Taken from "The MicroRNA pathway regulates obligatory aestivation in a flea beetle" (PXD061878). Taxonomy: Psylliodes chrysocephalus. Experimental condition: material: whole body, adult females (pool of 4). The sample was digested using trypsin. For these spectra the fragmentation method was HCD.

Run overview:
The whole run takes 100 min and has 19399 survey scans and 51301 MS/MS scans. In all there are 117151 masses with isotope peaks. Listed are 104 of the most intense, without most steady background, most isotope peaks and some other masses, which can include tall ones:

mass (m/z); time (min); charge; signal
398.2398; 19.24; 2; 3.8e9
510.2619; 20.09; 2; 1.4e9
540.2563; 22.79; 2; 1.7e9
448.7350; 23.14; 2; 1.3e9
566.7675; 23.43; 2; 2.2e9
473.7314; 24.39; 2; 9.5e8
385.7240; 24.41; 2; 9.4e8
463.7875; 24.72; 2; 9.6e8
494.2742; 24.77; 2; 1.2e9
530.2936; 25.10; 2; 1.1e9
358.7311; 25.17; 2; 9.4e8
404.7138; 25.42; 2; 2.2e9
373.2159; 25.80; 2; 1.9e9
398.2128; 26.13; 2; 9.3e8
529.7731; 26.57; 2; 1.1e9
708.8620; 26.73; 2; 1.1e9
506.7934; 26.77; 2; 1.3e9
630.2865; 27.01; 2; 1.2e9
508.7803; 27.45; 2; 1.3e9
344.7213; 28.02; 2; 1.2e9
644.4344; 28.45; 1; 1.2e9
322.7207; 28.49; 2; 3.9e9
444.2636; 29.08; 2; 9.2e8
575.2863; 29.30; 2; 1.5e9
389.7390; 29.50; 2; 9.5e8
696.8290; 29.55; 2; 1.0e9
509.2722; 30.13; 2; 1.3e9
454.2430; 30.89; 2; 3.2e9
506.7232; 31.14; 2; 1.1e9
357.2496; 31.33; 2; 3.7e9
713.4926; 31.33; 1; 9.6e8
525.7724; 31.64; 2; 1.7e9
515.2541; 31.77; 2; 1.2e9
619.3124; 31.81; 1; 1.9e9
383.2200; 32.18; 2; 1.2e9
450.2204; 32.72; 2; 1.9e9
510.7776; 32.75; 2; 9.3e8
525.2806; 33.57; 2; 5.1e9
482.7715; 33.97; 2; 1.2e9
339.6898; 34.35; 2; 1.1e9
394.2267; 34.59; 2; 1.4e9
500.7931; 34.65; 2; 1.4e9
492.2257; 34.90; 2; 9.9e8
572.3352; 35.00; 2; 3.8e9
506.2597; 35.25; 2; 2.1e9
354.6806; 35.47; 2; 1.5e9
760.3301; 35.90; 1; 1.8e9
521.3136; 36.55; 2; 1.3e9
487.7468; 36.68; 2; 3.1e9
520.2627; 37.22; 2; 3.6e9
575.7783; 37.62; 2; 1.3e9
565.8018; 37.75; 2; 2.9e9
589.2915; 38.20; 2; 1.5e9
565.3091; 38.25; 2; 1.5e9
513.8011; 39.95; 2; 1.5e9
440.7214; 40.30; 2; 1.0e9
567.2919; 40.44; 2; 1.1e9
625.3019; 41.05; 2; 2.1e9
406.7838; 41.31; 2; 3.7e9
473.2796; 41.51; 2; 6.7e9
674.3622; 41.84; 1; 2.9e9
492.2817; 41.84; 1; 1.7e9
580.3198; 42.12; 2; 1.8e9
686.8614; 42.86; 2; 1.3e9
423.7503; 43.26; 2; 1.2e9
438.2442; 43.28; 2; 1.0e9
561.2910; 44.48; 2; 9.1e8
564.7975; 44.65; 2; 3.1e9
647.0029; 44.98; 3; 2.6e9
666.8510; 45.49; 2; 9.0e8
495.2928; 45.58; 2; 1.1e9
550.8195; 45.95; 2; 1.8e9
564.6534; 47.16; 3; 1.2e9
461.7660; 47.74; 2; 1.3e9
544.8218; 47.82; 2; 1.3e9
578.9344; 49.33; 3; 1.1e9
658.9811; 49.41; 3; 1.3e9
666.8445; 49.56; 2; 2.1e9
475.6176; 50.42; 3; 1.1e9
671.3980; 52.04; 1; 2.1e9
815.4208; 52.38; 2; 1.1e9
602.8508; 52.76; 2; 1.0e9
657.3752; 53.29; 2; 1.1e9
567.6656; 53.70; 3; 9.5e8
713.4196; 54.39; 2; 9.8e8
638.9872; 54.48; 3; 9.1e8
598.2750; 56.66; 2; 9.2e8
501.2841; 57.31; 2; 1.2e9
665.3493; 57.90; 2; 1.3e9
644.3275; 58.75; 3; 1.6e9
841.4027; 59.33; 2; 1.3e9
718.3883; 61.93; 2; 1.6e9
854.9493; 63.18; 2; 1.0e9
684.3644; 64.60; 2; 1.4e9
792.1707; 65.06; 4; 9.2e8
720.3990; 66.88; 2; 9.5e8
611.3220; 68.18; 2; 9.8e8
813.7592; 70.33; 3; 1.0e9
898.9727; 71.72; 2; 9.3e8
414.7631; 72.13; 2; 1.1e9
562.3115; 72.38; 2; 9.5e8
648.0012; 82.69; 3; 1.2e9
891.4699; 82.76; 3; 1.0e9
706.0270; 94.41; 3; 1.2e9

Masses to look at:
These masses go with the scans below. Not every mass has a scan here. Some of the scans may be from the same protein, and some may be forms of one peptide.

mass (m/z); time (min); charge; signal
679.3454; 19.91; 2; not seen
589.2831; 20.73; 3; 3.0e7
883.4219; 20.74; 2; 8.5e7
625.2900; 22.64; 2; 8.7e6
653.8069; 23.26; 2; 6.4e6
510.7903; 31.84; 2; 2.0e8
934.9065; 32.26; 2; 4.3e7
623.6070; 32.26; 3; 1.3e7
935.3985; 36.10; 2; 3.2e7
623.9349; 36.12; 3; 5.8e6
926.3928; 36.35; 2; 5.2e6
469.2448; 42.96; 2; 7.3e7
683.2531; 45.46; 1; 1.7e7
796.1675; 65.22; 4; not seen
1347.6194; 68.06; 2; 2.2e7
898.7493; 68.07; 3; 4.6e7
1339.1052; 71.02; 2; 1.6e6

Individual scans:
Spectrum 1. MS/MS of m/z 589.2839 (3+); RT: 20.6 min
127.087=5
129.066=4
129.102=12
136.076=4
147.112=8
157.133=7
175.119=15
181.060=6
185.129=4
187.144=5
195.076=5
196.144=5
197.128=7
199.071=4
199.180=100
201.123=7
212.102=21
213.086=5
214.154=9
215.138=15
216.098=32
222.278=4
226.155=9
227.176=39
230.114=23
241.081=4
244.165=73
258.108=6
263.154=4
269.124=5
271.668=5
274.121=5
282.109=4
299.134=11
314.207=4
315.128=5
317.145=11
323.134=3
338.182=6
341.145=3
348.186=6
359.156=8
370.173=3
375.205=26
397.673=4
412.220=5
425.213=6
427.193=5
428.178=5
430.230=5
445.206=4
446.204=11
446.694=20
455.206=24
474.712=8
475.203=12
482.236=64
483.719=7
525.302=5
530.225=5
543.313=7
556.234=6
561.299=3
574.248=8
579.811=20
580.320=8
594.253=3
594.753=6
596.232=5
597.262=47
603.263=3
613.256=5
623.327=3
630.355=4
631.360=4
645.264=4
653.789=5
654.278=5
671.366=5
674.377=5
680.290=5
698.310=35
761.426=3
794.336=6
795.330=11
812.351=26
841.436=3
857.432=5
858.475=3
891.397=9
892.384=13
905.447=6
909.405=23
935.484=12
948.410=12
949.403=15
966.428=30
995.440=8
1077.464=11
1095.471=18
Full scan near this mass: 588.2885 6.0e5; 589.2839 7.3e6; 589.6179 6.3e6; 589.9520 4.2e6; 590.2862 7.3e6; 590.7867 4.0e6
Annotated peaks: {"Y immonium": 136.076, "y1": 175.119, "a2": 199.180, "IS internal": 201.123, "PN internal": 212.102, "SQ internal": 216.098, "b2": 227.176, "QT internal": 230.114, "QE internal": 258.108, "GPN internal": 269.124, "y5^2": 299.134, "b3": 314.207, "QEG internal": 315.128, "SQT internal": 317.145, "y2": 338.182, "y6-17^2": 341.145, "TQE internal": 359.156, "GPNT internal": 370.173, "y7-18^2": 397.673, "y3": 425.213, "PNTD internal": 428.178, "ISQT internal": 430.230, "SQTQ internal": 445.206, "y8-18^2": 446.204, "y8-17^2": 446.694, "y8^2": 455.206, "y9-18^2": 474.712, "y9-17^2": 475.203, "y4": 482.236, "y9^2": 483.719, "b5-18": 525.302, "b5": 543.313, "y5": 597.262, "y11-18^2": 603.263, "y12-18^2": 653.789, "y12-17^2": 654.278, "b6": 671.366, "y6": 698.310, "y7-18": 794.336, "y7-17": 795.330, "y7": 812.351, "b8": 857.432, "y8-18": 891.397, "y8-17": 892.384, "y8": 909.405, "y9-18": 948.410, "y9-17": 949.403, "y9": 966.428, "y10-18": 1077.464, "y10": 1095.471}
Shortlist:
* IISQTQEGPNTDGSYR (99%)
Source protein: Uncharacterized protein (PSYICH_LOCUS6057, A0A9P0CRV6)

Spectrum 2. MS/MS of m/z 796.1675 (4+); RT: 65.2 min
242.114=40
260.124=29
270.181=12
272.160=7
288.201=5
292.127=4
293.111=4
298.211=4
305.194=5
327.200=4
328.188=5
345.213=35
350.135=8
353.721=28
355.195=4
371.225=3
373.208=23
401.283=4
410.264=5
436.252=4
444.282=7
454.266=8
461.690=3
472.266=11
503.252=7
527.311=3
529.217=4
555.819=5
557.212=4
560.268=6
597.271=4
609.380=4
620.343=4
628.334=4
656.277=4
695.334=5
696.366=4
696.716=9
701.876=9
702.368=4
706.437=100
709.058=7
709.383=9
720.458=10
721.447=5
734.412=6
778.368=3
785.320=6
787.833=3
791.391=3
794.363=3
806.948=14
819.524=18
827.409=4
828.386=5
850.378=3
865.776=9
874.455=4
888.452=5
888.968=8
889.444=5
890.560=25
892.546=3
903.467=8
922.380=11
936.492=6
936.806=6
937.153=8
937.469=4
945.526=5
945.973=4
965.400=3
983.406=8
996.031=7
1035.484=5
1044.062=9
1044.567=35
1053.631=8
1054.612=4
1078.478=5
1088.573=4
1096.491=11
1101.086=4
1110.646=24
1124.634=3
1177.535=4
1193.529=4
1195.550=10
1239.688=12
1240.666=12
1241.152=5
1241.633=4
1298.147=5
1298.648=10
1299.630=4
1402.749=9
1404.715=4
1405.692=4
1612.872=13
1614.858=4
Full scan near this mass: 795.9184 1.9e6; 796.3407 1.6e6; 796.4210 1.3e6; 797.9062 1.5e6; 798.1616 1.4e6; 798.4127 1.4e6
Annotated peaks: {"b3-18": 242.114, "b3": 260.124, "GIV internal": 270.181, "TGI internal": 272.160, "y2": 288.201, "GYA internal": 292.127, "YE internal": 293.111, "AIL internal": 298.211, "y5^2": 305.194, "VLD internal": 328.188, "y6-17^2": 345.213, "YEG internal": 350.135, "y6^2": 353.721, "b4-18": 355.195, "b4": 373.208, "y3": 401.283, "y7^2": 410.264, "b5-18": 454.266, "PIYE internal": 503.252, "y9^2": 527.311, "y10^2": 555.819, "PIYEG internal": 560.268, "y5": 609.380, "y11^2": 620.343, "y12^2": 701.876, "y6": 706.437, "y14^2": 806.948, "y7": 819.524, "b9": 874.455, "y8": 890.560, "y26^3": 937.153, "y9": 1053.631, "y20-17^2": 1088.573, "y10": 1110.646, "y11": 1239.688, "y23^2": 1241.633, "y12": 1402.749, "y14": 1612.872}
Shortlist:
* TTGIVLDSSDGVSHTVPIYEGYALPHAILR (75%)

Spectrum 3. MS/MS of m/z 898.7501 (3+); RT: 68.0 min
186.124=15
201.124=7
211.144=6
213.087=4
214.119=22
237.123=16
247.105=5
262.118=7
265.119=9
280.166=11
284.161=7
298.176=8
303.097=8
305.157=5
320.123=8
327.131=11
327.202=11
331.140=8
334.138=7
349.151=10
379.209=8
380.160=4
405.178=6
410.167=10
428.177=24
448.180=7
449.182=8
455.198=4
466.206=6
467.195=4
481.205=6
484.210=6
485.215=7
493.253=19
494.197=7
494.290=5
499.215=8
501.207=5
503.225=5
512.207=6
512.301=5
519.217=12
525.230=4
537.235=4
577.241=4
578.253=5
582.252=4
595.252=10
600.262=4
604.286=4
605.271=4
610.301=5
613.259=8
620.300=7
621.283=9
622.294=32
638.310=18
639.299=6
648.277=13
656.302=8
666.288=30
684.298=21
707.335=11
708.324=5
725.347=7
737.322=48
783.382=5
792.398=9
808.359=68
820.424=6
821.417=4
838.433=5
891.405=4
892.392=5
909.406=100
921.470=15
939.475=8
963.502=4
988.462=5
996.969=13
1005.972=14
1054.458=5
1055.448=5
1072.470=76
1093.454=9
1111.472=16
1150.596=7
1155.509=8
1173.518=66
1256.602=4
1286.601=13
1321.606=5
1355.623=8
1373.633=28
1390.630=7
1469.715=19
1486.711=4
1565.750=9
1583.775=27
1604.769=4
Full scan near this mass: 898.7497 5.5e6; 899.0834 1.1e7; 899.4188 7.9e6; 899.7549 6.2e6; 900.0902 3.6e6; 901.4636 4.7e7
Annotated peaks: {"IS internal": 201.124, "PI internal": 211.144, "PD internal": 213.087, "YT-28 internal": 237.123, "b3": 262.118, "YT internal": 265.119, "PIS-18 internal": 280.166, "PIS internal": 298.176, "y2-17": 305.157, "PDN internal": 327.131, "b4-18": 331.140, "b4": 349.151, "y3": 379.209, "PDNT internal": 428.177, "ENGF internal": 448.180, "y4": 493.253, "FSYT internal": 499.215, "PDNTP internal": 525.230, "y10-18^2": 578.253, "b6-18": 595.252, "y5-18": 604.286, "y5-17": 605.271, "b6": 613.259, "y5": 622.294, "PDNTPI internal": 638.310, "a7": 656.302, "b7-18": 666.288, "b7": 684.298, "y6": 737.322, "y14-18^2": 783.382, "y7": 808.359, "y8": 909.406, "y18-18^2": 996.969, "y18^2": 1005.972, "y9-18": 1054.458, "y9-17": 1055.448, "y9": 1072.470, "b11-18": 1093.454, "b11": 1111.472, "y10-18": 1155.509, "y10": 1173.518, "y11": 1286.601, "b13": 1321.606, "y12-18": 1355.623, "y12": 1373.633, "b14-18": 1390.630, "y13": 1486.711, "y14-18": 1565.750, "y14": 1583.775, "b16-18": 1604.769}
Shortlist:
* GGFSYTAPDNTPISLTYTADENGFR (99%)
Source protein: Uncharacterized protein (PSYICH_LOCUS6057, A0A9P0CRV6)

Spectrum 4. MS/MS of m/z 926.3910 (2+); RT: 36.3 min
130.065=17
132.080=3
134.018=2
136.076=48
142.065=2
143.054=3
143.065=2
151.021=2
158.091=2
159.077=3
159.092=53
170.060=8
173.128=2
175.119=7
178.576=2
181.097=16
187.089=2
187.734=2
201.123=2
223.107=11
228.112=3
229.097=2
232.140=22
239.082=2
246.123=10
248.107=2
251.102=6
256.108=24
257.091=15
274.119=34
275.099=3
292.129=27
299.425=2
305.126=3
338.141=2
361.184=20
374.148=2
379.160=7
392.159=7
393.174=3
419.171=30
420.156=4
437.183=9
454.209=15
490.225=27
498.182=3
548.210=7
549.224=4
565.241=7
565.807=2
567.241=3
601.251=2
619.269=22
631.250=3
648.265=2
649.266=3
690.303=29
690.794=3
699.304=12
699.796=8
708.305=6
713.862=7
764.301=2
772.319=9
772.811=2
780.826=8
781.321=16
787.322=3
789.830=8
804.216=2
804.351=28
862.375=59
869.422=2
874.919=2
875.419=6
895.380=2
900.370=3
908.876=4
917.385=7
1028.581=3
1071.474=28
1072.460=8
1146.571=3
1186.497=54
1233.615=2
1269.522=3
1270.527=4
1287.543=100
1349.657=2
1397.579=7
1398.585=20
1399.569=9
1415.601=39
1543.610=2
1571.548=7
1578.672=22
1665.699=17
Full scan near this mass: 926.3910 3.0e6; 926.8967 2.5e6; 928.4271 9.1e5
Annotated peaks: {"Y immonium": 136.076, "y1-17": 158.091, "W immonium": 159.092, "y1": 175.119, "SY-28 internal": 223.107, "y2": 232.140, "a2": 246.123, "SY internal": 251.102, "b2-18": 256.108, "b2": 274.119, "YQ internal": 292.129, "y3": 361.184, "SYQ internal": 379.160, "YQT internal": 393.174, "b3-18": 419.171, "b3": 437.183, "y4": 490.225, "b4-17": 548.210, "b4": 565.241, "y5-18": 601.251, "y5": 619.269, "b5-17": 649.266, "y6": 690.303, "y13-18^2": 699.304, "y13-17^2": 699.796, "y13^2": 708.305, "y14-18^2": 780.826, "b6": 781.321, "y7-17": 787.322, "y14^2": 789.830, "y7": 804.351, "precursor-18^2": 917.385, "y10": 1071.474, "y11": 1186.497, "y12-17": 1270.527, "y12": 1287.543, "y13-17": 1398.585, "y13": 1415.601, "y14": 1578.672, "y15": 1665.699}
Shortlist:
* WSYQTDN[-17.0265]GINAEEEGR (70%)
Source protein: Uncharacterized protein (PSYICH_LOCUS6057, A0A9P0CRV6), if the peptide is right

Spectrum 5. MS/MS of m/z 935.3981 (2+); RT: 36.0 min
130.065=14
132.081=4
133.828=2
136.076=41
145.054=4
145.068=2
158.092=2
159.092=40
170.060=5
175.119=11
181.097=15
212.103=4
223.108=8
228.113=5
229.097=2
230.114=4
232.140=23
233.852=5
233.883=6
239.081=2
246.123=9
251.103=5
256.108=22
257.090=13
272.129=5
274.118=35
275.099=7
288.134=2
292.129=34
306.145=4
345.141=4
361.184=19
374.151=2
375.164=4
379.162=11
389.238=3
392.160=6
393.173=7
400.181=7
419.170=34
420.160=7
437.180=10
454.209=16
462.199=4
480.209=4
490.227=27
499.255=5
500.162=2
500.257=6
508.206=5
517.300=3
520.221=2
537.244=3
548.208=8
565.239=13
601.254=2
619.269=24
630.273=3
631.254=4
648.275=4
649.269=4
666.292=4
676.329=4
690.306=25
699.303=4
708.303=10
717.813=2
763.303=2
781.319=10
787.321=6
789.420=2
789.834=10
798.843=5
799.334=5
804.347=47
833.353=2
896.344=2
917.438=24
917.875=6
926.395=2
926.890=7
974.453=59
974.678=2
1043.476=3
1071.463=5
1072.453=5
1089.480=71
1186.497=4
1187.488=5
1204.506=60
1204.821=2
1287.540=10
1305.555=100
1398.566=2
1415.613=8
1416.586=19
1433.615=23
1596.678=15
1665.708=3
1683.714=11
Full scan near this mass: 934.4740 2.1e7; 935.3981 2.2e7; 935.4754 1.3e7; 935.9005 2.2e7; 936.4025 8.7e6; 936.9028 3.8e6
Annotated peaks: {"Y immonium": 136.076, "y1-17": 158.092, "W immonium": 159.092, "y1": 175.119, "QT-18 internal": 212.103, "SY-28 internal": 223.108, "QT internal": 230.114, "y2": 232.140, "a2": 246.123, "SY internal": 251.103, "b2-18": 256.108, "b2": 274.118, "YQ internal": 292.129, "QTD internal": 345.141, "y3": 361.184, "SYQ internal": 379.162, "N[+0.9840]GIN internal": 400.181, "b3-18": 419.170, "b3": 437.180, "SYQT internal": 480.209, "y4": 490.227, "YQTD internal": 508.206, "a4": 537.244, "b4-17": 548.208, "b4": 565.239, "y5-18": 601.254, "y5": 619.269, "b5-18": 648.275, "b5-17": 649.269, "b5": 666.292, "y6": 690.306, "y13-18^2": 708.303, "b6-18": 763.303, "b6": 781.319, "y7-17": 787.321, "y14-18^2": 789.834, "y14^2": 798.843, "y7": 804.347, "y15-18^2": 833.353, "b7": 896.344, "y8": 917.438, "precursor-18^2": 926.395, "precursor-17^2": 926.890, "y9": 974.453, "y10-18": 1071.463, "y10-17": 1072.453, "y10": 1089.480, "y11-18": 1186.497, "y11-17": 1187.488, "y11": 1204.506, "y12-18": 1287.540, "y12": 1305.555, "y13-18": 1415.613, "y13-17": 1416.586, "y13": 1433.615, "y14": 1596.678, "y15-18": 1665.708, "y15": 1683.714}
Shortlist:
* WSYQTDN[+0.9840]GINAEEEGR (99%)
Source protein: Uncharacterized protein (PSYICH_LOCUS6057, A0A9P0CRV6)

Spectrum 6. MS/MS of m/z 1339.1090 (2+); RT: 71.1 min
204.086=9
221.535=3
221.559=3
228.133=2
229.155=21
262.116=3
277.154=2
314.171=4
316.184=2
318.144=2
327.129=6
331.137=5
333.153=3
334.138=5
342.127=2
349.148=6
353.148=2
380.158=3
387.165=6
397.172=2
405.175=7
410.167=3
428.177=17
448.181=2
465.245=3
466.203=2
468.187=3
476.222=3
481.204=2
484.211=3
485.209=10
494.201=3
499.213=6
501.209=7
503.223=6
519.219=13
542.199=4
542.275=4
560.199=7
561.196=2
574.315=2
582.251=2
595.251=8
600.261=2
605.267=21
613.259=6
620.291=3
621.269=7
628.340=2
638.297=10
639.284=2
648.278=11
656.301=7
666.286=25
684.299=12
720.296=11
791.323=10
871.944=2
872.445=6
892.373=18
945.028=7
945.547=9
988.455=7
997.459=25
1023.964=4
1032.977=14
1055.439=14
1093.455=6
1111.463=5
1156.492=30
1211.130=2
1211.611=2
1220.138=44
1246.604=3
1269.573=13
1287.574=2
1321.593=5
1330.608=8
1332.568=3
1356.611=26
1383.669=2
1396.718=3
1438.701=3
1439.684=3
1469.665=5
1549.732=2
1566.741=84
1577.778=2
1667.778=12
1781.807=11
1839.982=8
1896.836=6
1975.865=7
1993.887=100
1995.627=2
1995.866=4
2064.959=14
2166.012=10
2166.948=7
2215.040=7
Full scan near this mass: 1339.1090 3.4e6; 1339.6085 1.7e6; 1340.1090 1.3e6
Compared with scan 3, this peptide measures about 17.03 Da lighter. The peaks in common include that scan's b3, b4, b6, b7, b11 and b13. Shifted by that mass: that scan's y4 to 476.222, y5 to 605.267, y6 to 720.296, y7 to 791.323, y8 to 892.373.
Annotated peaks: {"b3": 262.116, "PDN internal": 327.129, "b4-18": 331.137, "b4": 349.148, "PDNT internal": 428.177, "y4": 476.222, "b5-18": 494.201, "FSYT internal": 499.213, "b6-18": 595.251, "y5": 605.267, "b6": 613.259, "a7": 656.301, "b7-18": 666.286, "b7": 684.299, "y6": 720.296, "y7": 791.323, "y8": 892.373, "y18-18^2": 988.455, "y18^2": 997.459, "y19-18^2": 1023.964, "y19^2": 1032.977, "y9": 1055.439, "b11-18": 1093.455, "b11": 1111.463, "y10": 1156.492, "y11": 1269.573, "b13": 1321.593, "precursor-17^2": 1330.608, "y12": 1356.611, "y13": 1469.665, "y14-17": 1549.732, "y14": 1566.741, "y15": 1667.778, "y16": 1781.807, "y17": 1896.836, "y18-18": 1975.865, "y18": 1993.887, "y19": 2064.959, "y20": 2166.012}
Shortlist:
* GGFSYTAPDNTPISLTYTADEN[-17.0265]GFR (70%)
Source protein: Uncharacterized protein (PSYICH_LOCUS6057, A0A9P0CRV6), if the peptide is right

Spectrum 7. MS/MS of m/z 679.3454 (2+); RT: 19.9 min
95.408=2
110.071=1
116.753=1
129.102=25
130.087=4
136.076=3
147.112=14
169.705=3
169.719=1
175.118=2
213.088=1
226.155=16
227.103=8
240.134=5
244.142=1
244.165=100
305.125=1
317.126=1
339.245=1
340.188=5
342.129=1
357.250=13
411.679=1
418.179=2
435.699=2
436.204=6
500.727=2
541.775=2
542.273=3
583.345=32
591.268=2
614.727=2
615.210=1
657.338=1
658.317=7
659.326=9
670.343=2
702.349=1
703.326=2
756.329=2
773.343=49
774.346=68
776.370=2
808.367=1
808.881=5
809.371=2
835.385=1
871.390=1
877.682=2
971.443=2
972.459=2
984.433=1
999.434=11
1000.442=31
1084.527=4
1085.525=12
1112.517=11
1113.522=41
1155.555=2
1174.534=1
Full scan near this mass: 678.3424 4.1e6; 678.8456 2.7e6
Annotated peaks: nothing assigned
Shortlist: not identified

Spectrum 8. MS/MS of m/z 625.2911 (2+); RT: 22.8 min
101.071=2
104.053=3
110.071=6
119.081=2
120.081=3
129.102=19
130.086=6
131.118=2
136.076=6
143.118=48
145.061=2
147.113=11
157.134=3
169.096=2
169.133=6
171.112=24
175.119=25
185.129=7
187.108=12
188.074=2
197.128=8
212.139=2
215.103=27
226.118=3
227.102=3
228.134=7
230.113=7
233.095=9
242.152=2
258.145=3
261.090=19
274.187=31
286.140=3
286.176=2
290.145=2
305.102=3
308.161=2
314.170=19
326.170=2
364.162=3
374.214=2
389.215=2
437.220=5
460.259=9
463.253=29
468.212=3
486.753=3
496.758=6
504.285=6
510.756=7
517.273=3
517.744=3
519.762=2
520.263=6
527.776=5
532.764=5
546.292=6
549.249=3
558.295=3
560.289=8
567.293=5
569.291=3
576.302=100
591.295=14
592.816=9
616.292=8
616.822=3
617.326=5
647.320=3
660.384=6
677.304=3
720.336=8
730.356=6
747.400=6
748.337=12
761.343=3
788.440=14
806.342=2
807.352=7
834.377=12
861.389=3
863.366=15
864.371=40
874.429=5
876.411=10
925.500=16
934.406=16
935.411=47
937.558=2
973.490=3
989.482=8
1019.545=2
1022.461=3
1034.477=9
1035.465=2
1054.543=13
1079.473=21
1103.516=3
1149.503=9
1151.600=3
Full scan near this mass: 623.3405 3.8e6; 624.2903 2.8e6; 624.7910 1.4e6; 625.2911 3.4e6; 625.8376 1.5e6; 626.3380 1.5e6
Annotated peaks: {"M immonium": 104.053, "a2": 143.118, "b2": 171.112, "y1": 175.119, "b3": 228.134, "IGS internal": 258.145, "y2": 274.187, "y3": 389.215, "y8^2": 468.212, "y4": 520.263, "y5": 591.295, "precursor-18^2": 616.292, "y6": 720.336, "y7": 834.377, "b9": 861.389, "y8": 935.411, "y9": 1022.461, "y10": 1079.473}
Shortlist:
* GIGSTNEAMDVR (90%)
Source protein: Uncharacterized protein (PSYICH_LOCUS6057, A0A9P0CRV6)
Likely co-fragmented peptide: VDVAGC[+57.0215]ENLDR [z=2] - b2 215.103, y2 290.145, b3 314.170, y4 517.273, y6 806.342, y7 863.366, y8 934.406

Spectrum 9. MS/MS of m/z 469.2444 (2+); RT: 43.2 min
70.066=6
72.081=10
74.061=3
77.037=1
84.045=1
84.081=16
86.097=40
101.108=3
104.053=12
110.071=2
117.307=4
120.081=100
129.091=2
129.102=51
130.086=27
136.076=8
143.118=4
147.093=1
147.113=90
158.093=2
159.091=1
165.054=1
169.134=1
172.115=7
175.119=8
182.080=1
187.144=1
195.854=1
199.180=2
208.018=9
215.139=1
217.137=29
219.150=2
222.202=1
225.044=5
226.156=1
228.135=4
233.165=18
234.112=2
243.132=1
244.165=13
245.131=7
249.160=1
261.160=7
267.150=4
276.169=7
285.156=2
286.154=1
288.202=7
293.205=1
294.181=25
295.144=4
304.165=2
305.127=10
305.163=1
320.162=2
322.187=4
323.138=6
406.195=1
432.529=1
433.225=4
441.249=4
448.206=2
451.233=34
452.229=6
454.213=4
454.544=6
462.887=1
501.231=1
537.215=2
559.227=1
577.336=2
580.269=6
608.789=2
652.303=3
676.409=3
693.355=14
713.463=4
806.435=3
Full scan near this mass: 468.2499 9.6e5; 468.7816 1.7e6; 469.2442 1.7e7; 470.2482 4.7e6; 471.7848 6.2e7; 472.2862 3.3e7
Annotated peaks: {"E-18 immonium": 84.045, "L/I immonium": 86.097, "M immonium": 104.053, "F immonium": 120.081, "y1-17": 158.093, "y1": 175.119, "a2": 217.137, "b2": 245.131, "y2-17": 305.163, "y2": 322.187, "y3-18": 433.225, "y3": 451.233, "y4": 580.269, "y5": 693.355, "y6": 806.435}
Shortlist:
* MLLEEFR (99%)
Source protein: Menorin-like domain-containing protein (PSYICH_LOCUS1178, A0A9P0CGP3)

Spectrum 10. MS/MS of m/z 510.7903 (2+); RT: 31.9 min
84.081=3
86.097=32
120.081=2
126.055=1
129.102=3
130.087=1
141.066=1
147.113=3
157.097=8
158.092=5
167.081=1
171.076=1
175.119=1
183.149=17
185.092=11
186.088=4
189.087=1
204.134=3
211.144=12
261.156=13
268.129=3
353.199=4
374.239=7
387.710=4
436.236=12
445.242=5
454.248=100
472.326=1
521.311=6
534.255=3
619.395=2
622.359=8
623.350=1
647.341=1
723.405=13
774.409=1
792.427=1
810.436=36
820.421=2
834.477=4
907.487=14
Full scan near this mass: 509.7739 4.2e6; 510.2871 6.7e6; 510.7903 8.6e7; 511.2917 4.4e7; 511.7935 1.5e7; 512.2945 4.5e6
Annotated peaks: nothing assigned
Shortlist: no peptide assigned

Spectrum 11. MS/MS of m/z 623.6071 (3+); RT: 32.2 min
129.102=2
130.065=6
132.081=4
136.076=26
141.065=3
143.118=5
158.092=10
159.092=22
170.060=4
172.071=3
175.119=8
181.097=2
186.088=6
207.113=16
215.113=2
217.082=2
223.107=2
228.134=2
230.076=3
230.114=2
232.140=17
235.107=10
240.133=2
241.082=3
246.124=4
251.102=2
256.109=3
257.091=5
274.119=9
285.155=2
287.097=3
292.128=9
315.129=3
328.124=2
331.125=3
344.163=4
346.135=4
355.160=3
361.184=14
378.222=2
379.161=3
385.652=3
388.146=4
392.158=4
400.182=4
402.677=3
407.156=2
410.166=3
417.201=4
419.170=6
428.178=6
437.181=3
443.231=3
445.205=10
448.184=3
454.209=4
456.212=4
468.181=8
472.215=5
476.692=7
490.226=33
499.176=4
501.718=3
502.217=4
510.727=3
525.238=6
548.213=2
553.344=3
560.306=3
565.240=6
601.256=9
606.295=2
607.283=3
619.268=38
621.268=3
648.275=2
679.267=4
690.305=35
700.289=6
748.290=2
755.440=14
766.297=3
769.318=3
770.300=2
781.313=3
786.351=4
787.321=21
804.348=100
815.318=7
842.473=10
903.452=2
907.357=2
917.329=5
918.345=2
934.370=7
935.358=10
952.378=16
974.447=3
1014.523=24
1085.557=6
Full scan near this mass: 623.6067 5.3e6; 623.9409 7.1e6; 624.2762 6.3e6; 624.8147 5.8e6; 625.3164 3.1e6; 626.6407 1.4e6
Relative to scan 5, the neutral mass is about 0.98 Da lighter. The peaks in common include scan 5's y1, y2, y3, y4, y5, y6, y7 and y9.
Annotated peaks: {"Y immonium": 136.076, "y1-17": 158.092, "W immonium": 159.092, "NG internal": 172.071, "y1": 175.119, "y3^2": 181.097, "NA internal": 186.088, "y2-17": 215.113, "TD internal": 217.082, "SY-28 internal": 223.107, "IN internal": 228.134, "DN internal": 230.076, "QT internal": 230.114, "y2": 232.140, "a2": 246.124, "SY internal": 251.102, "b2-18": 256.109, "b2": 274.119, "NGI internal": 285.155, "DNG internal": 287.097, "YQ internal": 292.128, "NAE internal": 315.129, "TDN internal": 331.125, "y3": 361.184, "SYQ internal": 379.161, "TDNG internal": 388.146, "DNGI internal": 400.182, "y7^2": 402.677, "b3-18": 419.170, "b3": 437.181, "y4-18": 472.215, "y4": 490.226, "b4-17": 548.213, "b4": 565.240, "y5-18": 601.256, "y5": 619.268, "b5-18": 648.275, "y6": 690.305, "b6": 781.313, "y7-17": 787.321, "y7": 804.348, "b8-18": 934.370, "b8-17": 935.358, "b8": 952.378, "y9": 974.447}
Shortlist:
* WSYQTDNGINAEEEGR (99%)
Source protein: Uncharacterized protein (PSYICH_LOCUS6057, A0A9P0CRV6)

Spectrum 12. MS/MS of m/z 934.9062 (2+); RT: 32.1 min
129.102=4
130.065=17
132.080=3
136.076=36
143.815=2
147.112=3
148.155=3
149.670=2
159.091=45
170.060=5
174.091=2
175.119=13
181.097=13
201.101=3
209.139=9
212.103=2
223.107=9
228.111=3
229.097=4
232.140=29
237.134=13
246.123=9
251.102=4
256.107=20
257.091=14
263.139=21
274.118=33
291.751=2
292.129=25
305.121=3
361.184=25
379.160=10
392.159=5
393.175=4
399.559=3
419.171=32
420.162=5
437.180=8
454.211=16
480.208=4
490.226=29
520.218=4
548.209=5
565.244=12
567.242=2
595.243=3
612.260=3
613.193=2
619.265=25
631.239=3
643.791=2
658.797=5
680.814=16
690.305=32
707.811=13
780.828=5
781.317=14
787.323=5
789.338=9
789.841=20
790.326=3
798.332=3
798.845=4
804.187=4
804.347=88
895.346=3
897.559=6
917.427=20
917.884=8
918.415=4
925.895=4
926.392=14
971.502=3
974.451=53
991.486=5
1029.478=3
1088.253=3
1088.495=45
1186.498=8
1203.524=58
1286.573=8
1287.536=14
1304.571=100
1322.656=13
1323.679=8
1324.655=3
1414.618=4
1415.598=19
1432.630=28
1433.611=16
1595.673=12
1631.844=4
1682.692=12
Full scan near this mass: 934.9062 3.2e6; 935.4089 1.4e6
Same neutral mass as scan 11, at another charge and at about the same time. Shared peaks include scan 11's y1, y2, y3, y4, y5, y6, y7 and y9.
Annotated peaks: {"Y immonium": 136.076, "W immonium": 159.091, "y1": 175.119, "SY-28 internal": 223.107, "y2": 232.140, "a2": 246.123, "SY internal": 251.102, "b2-18": 256.107, "b2": 274.118, "YQ internal": 292.129, "y3": 361.184, "SYQ internal": 379.160, "YQT internal": 393.175, "b3-18": 419.171, "b3": 437.180, "SYQT internal": 480.208, "y4": 490.226, "b4-17": 548.209, "b4": 565.244, "y5": 619.265, "y12-18^2": 643.791, "y6": 690.305, "y13-18^2": 707.811, "b6": 781.317, "y7-17": 787.323, "y14-18^2": 789.338, "y14-17^2": 789.841, "y7": 804.347, "b7": 895.346, "y8": 917.427, "precursor-18^2": 925.895, "precursor-17^2": 926.392, "y9": 974.451, "y10": 1088.495, "y11-17": 1186.498, "y11": 1203.524, "y12-18": 1286.573, "y12-17": 1287.536, "y12": 1304.571, "y13-18": 1414.618, "y13-17": 1415.598, "y13": 1432.630, "y14": 1595.673}
Shortlist:
* WSYQTDNGINAEEEGR (99%)
Source protein: Uncharacterized protein (PSYICH_LOCUS6057, A0A9P0CRV6)

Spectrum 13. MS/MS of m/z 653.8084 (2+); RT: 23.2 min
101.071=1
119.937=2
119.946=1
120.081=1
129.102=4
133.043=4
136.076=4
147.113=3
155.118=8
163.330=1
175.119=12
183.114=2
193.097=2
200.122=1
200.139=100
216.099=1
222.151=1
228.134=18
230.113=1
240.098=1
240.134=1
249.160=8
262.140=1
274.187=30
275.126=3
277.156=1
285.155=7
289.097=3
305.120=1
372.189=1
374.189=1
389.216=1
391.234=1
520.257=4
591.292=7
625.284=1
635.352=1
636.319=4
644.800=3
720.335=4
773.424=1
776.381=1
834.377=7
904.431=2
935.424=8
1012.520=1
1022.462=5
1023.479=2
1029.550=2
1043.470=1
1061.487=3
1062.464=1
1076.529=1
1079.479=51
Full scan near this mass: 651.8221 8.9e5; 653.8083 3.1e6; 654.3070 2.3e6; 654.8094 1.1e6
Against scan 8, this peptide measures about 57.03 Da heavier. Recurring here: scan 8's y3, y4, y5, y6, y7, y8, y9 and y10.
Annotated peaks: {"y1": 175.119, "a2": 200.139, "TN internal": 216.099, "b2": 228.134, "y2": 274.187, "b3": 285.155, "b4": 372.189, "y3": 389.216, "y4": 520.257, "y5": 591.292, "precursor-18^2": 644.800, "y6": 720.335, "y7": 834.377, "y8": 935.424, "y9": 1022.462, "y10": 1079.479}
Shortlist:
* [+57.0215]-GIGSTNEAMDVR (60%)
Source protein: Uncharacterized protein (PSYICH_LOCUS6057, A0A9P0CRV6), if the peptide is right

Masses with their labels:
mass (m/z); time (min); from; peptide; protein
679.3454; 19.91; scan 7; unlabelled; -
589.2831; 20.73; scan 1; IISQTQEGPNTDGSYR; Uncharacterized protein (A0A9P0CRV6)
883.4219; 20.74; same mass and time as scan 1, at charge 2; IISQTQEGPNTDGSYR; Uncharacterized protein (A0A9P0CRV6)
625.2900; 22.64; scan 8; GIGSTNEAMDVR; Uncharacterized protein (A0A9P0CRV6)
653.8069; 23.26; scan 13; [+57.0215]-GIGSTNEAMDVR (uncertain); Uncharacterized protein (A0A9P0CRV6), if the peptide is right
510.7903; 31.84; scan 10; unlabelled; -
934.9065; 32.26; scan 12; WSYQTDNGINAEEEGR; Uncharacterized protein (A0A9P0CRV6)
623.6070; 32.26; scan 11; WSYQTDNGINAEEEGR; Uncharacterized protein (A0A9P0CRV6)
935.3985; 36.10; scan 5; WSYQTDN[+0.9840]GINAEEEGR; Uncharacterized protein (A0A9P0CRV6)
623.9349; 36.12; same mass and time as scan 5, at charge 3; WSYQTDN[+0.9840]GINAEEEGR; Uncharacterized protein (A0A9P0CRV6)
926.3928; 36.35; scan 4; WSYQTDN[-17.0265]GINAEEEGR (uncertain); Uncharacterized protein (A0A9P0CRV6), if the peptide is right
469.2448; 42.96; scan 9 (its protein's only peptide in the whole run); MLLEEFR; Menorin-like domain-containing protein (A0A9P0CGP3) (rests on one peptide)
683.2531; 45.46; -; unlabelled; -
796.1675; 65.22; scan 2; TTGIVLDSSDGVSHTVPIYEGYALPHAILR (uncertain); -
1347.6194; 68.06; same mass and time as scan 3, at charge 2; GGFSYTAPDNTPISLTYTADENGFR; Uncharacterized protein (A0A9P0CRV6)
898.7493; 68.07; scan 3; GGFSYTAPDNTPISLTYTADENGFR; Uncharacterized protein (A0A9P0CRV6)
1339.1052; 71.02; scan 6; GGFSYTAPDNTPISLTYTADEN[-17.0265]GFR (uncertain); Uncharacterized protein (A0A9P0CRV6), if the peptide is right

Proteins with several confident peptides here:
- Scans 1, 3, 5, 8, 11 and 12: 4 peptides of Uncharacterized protein (PSYICH_LOCUS6057, A0A9P0CRV6). These scans cover residues 31-62 and 65-101 of its 135 residues. Scans 4, 6 and 13 may belong here too.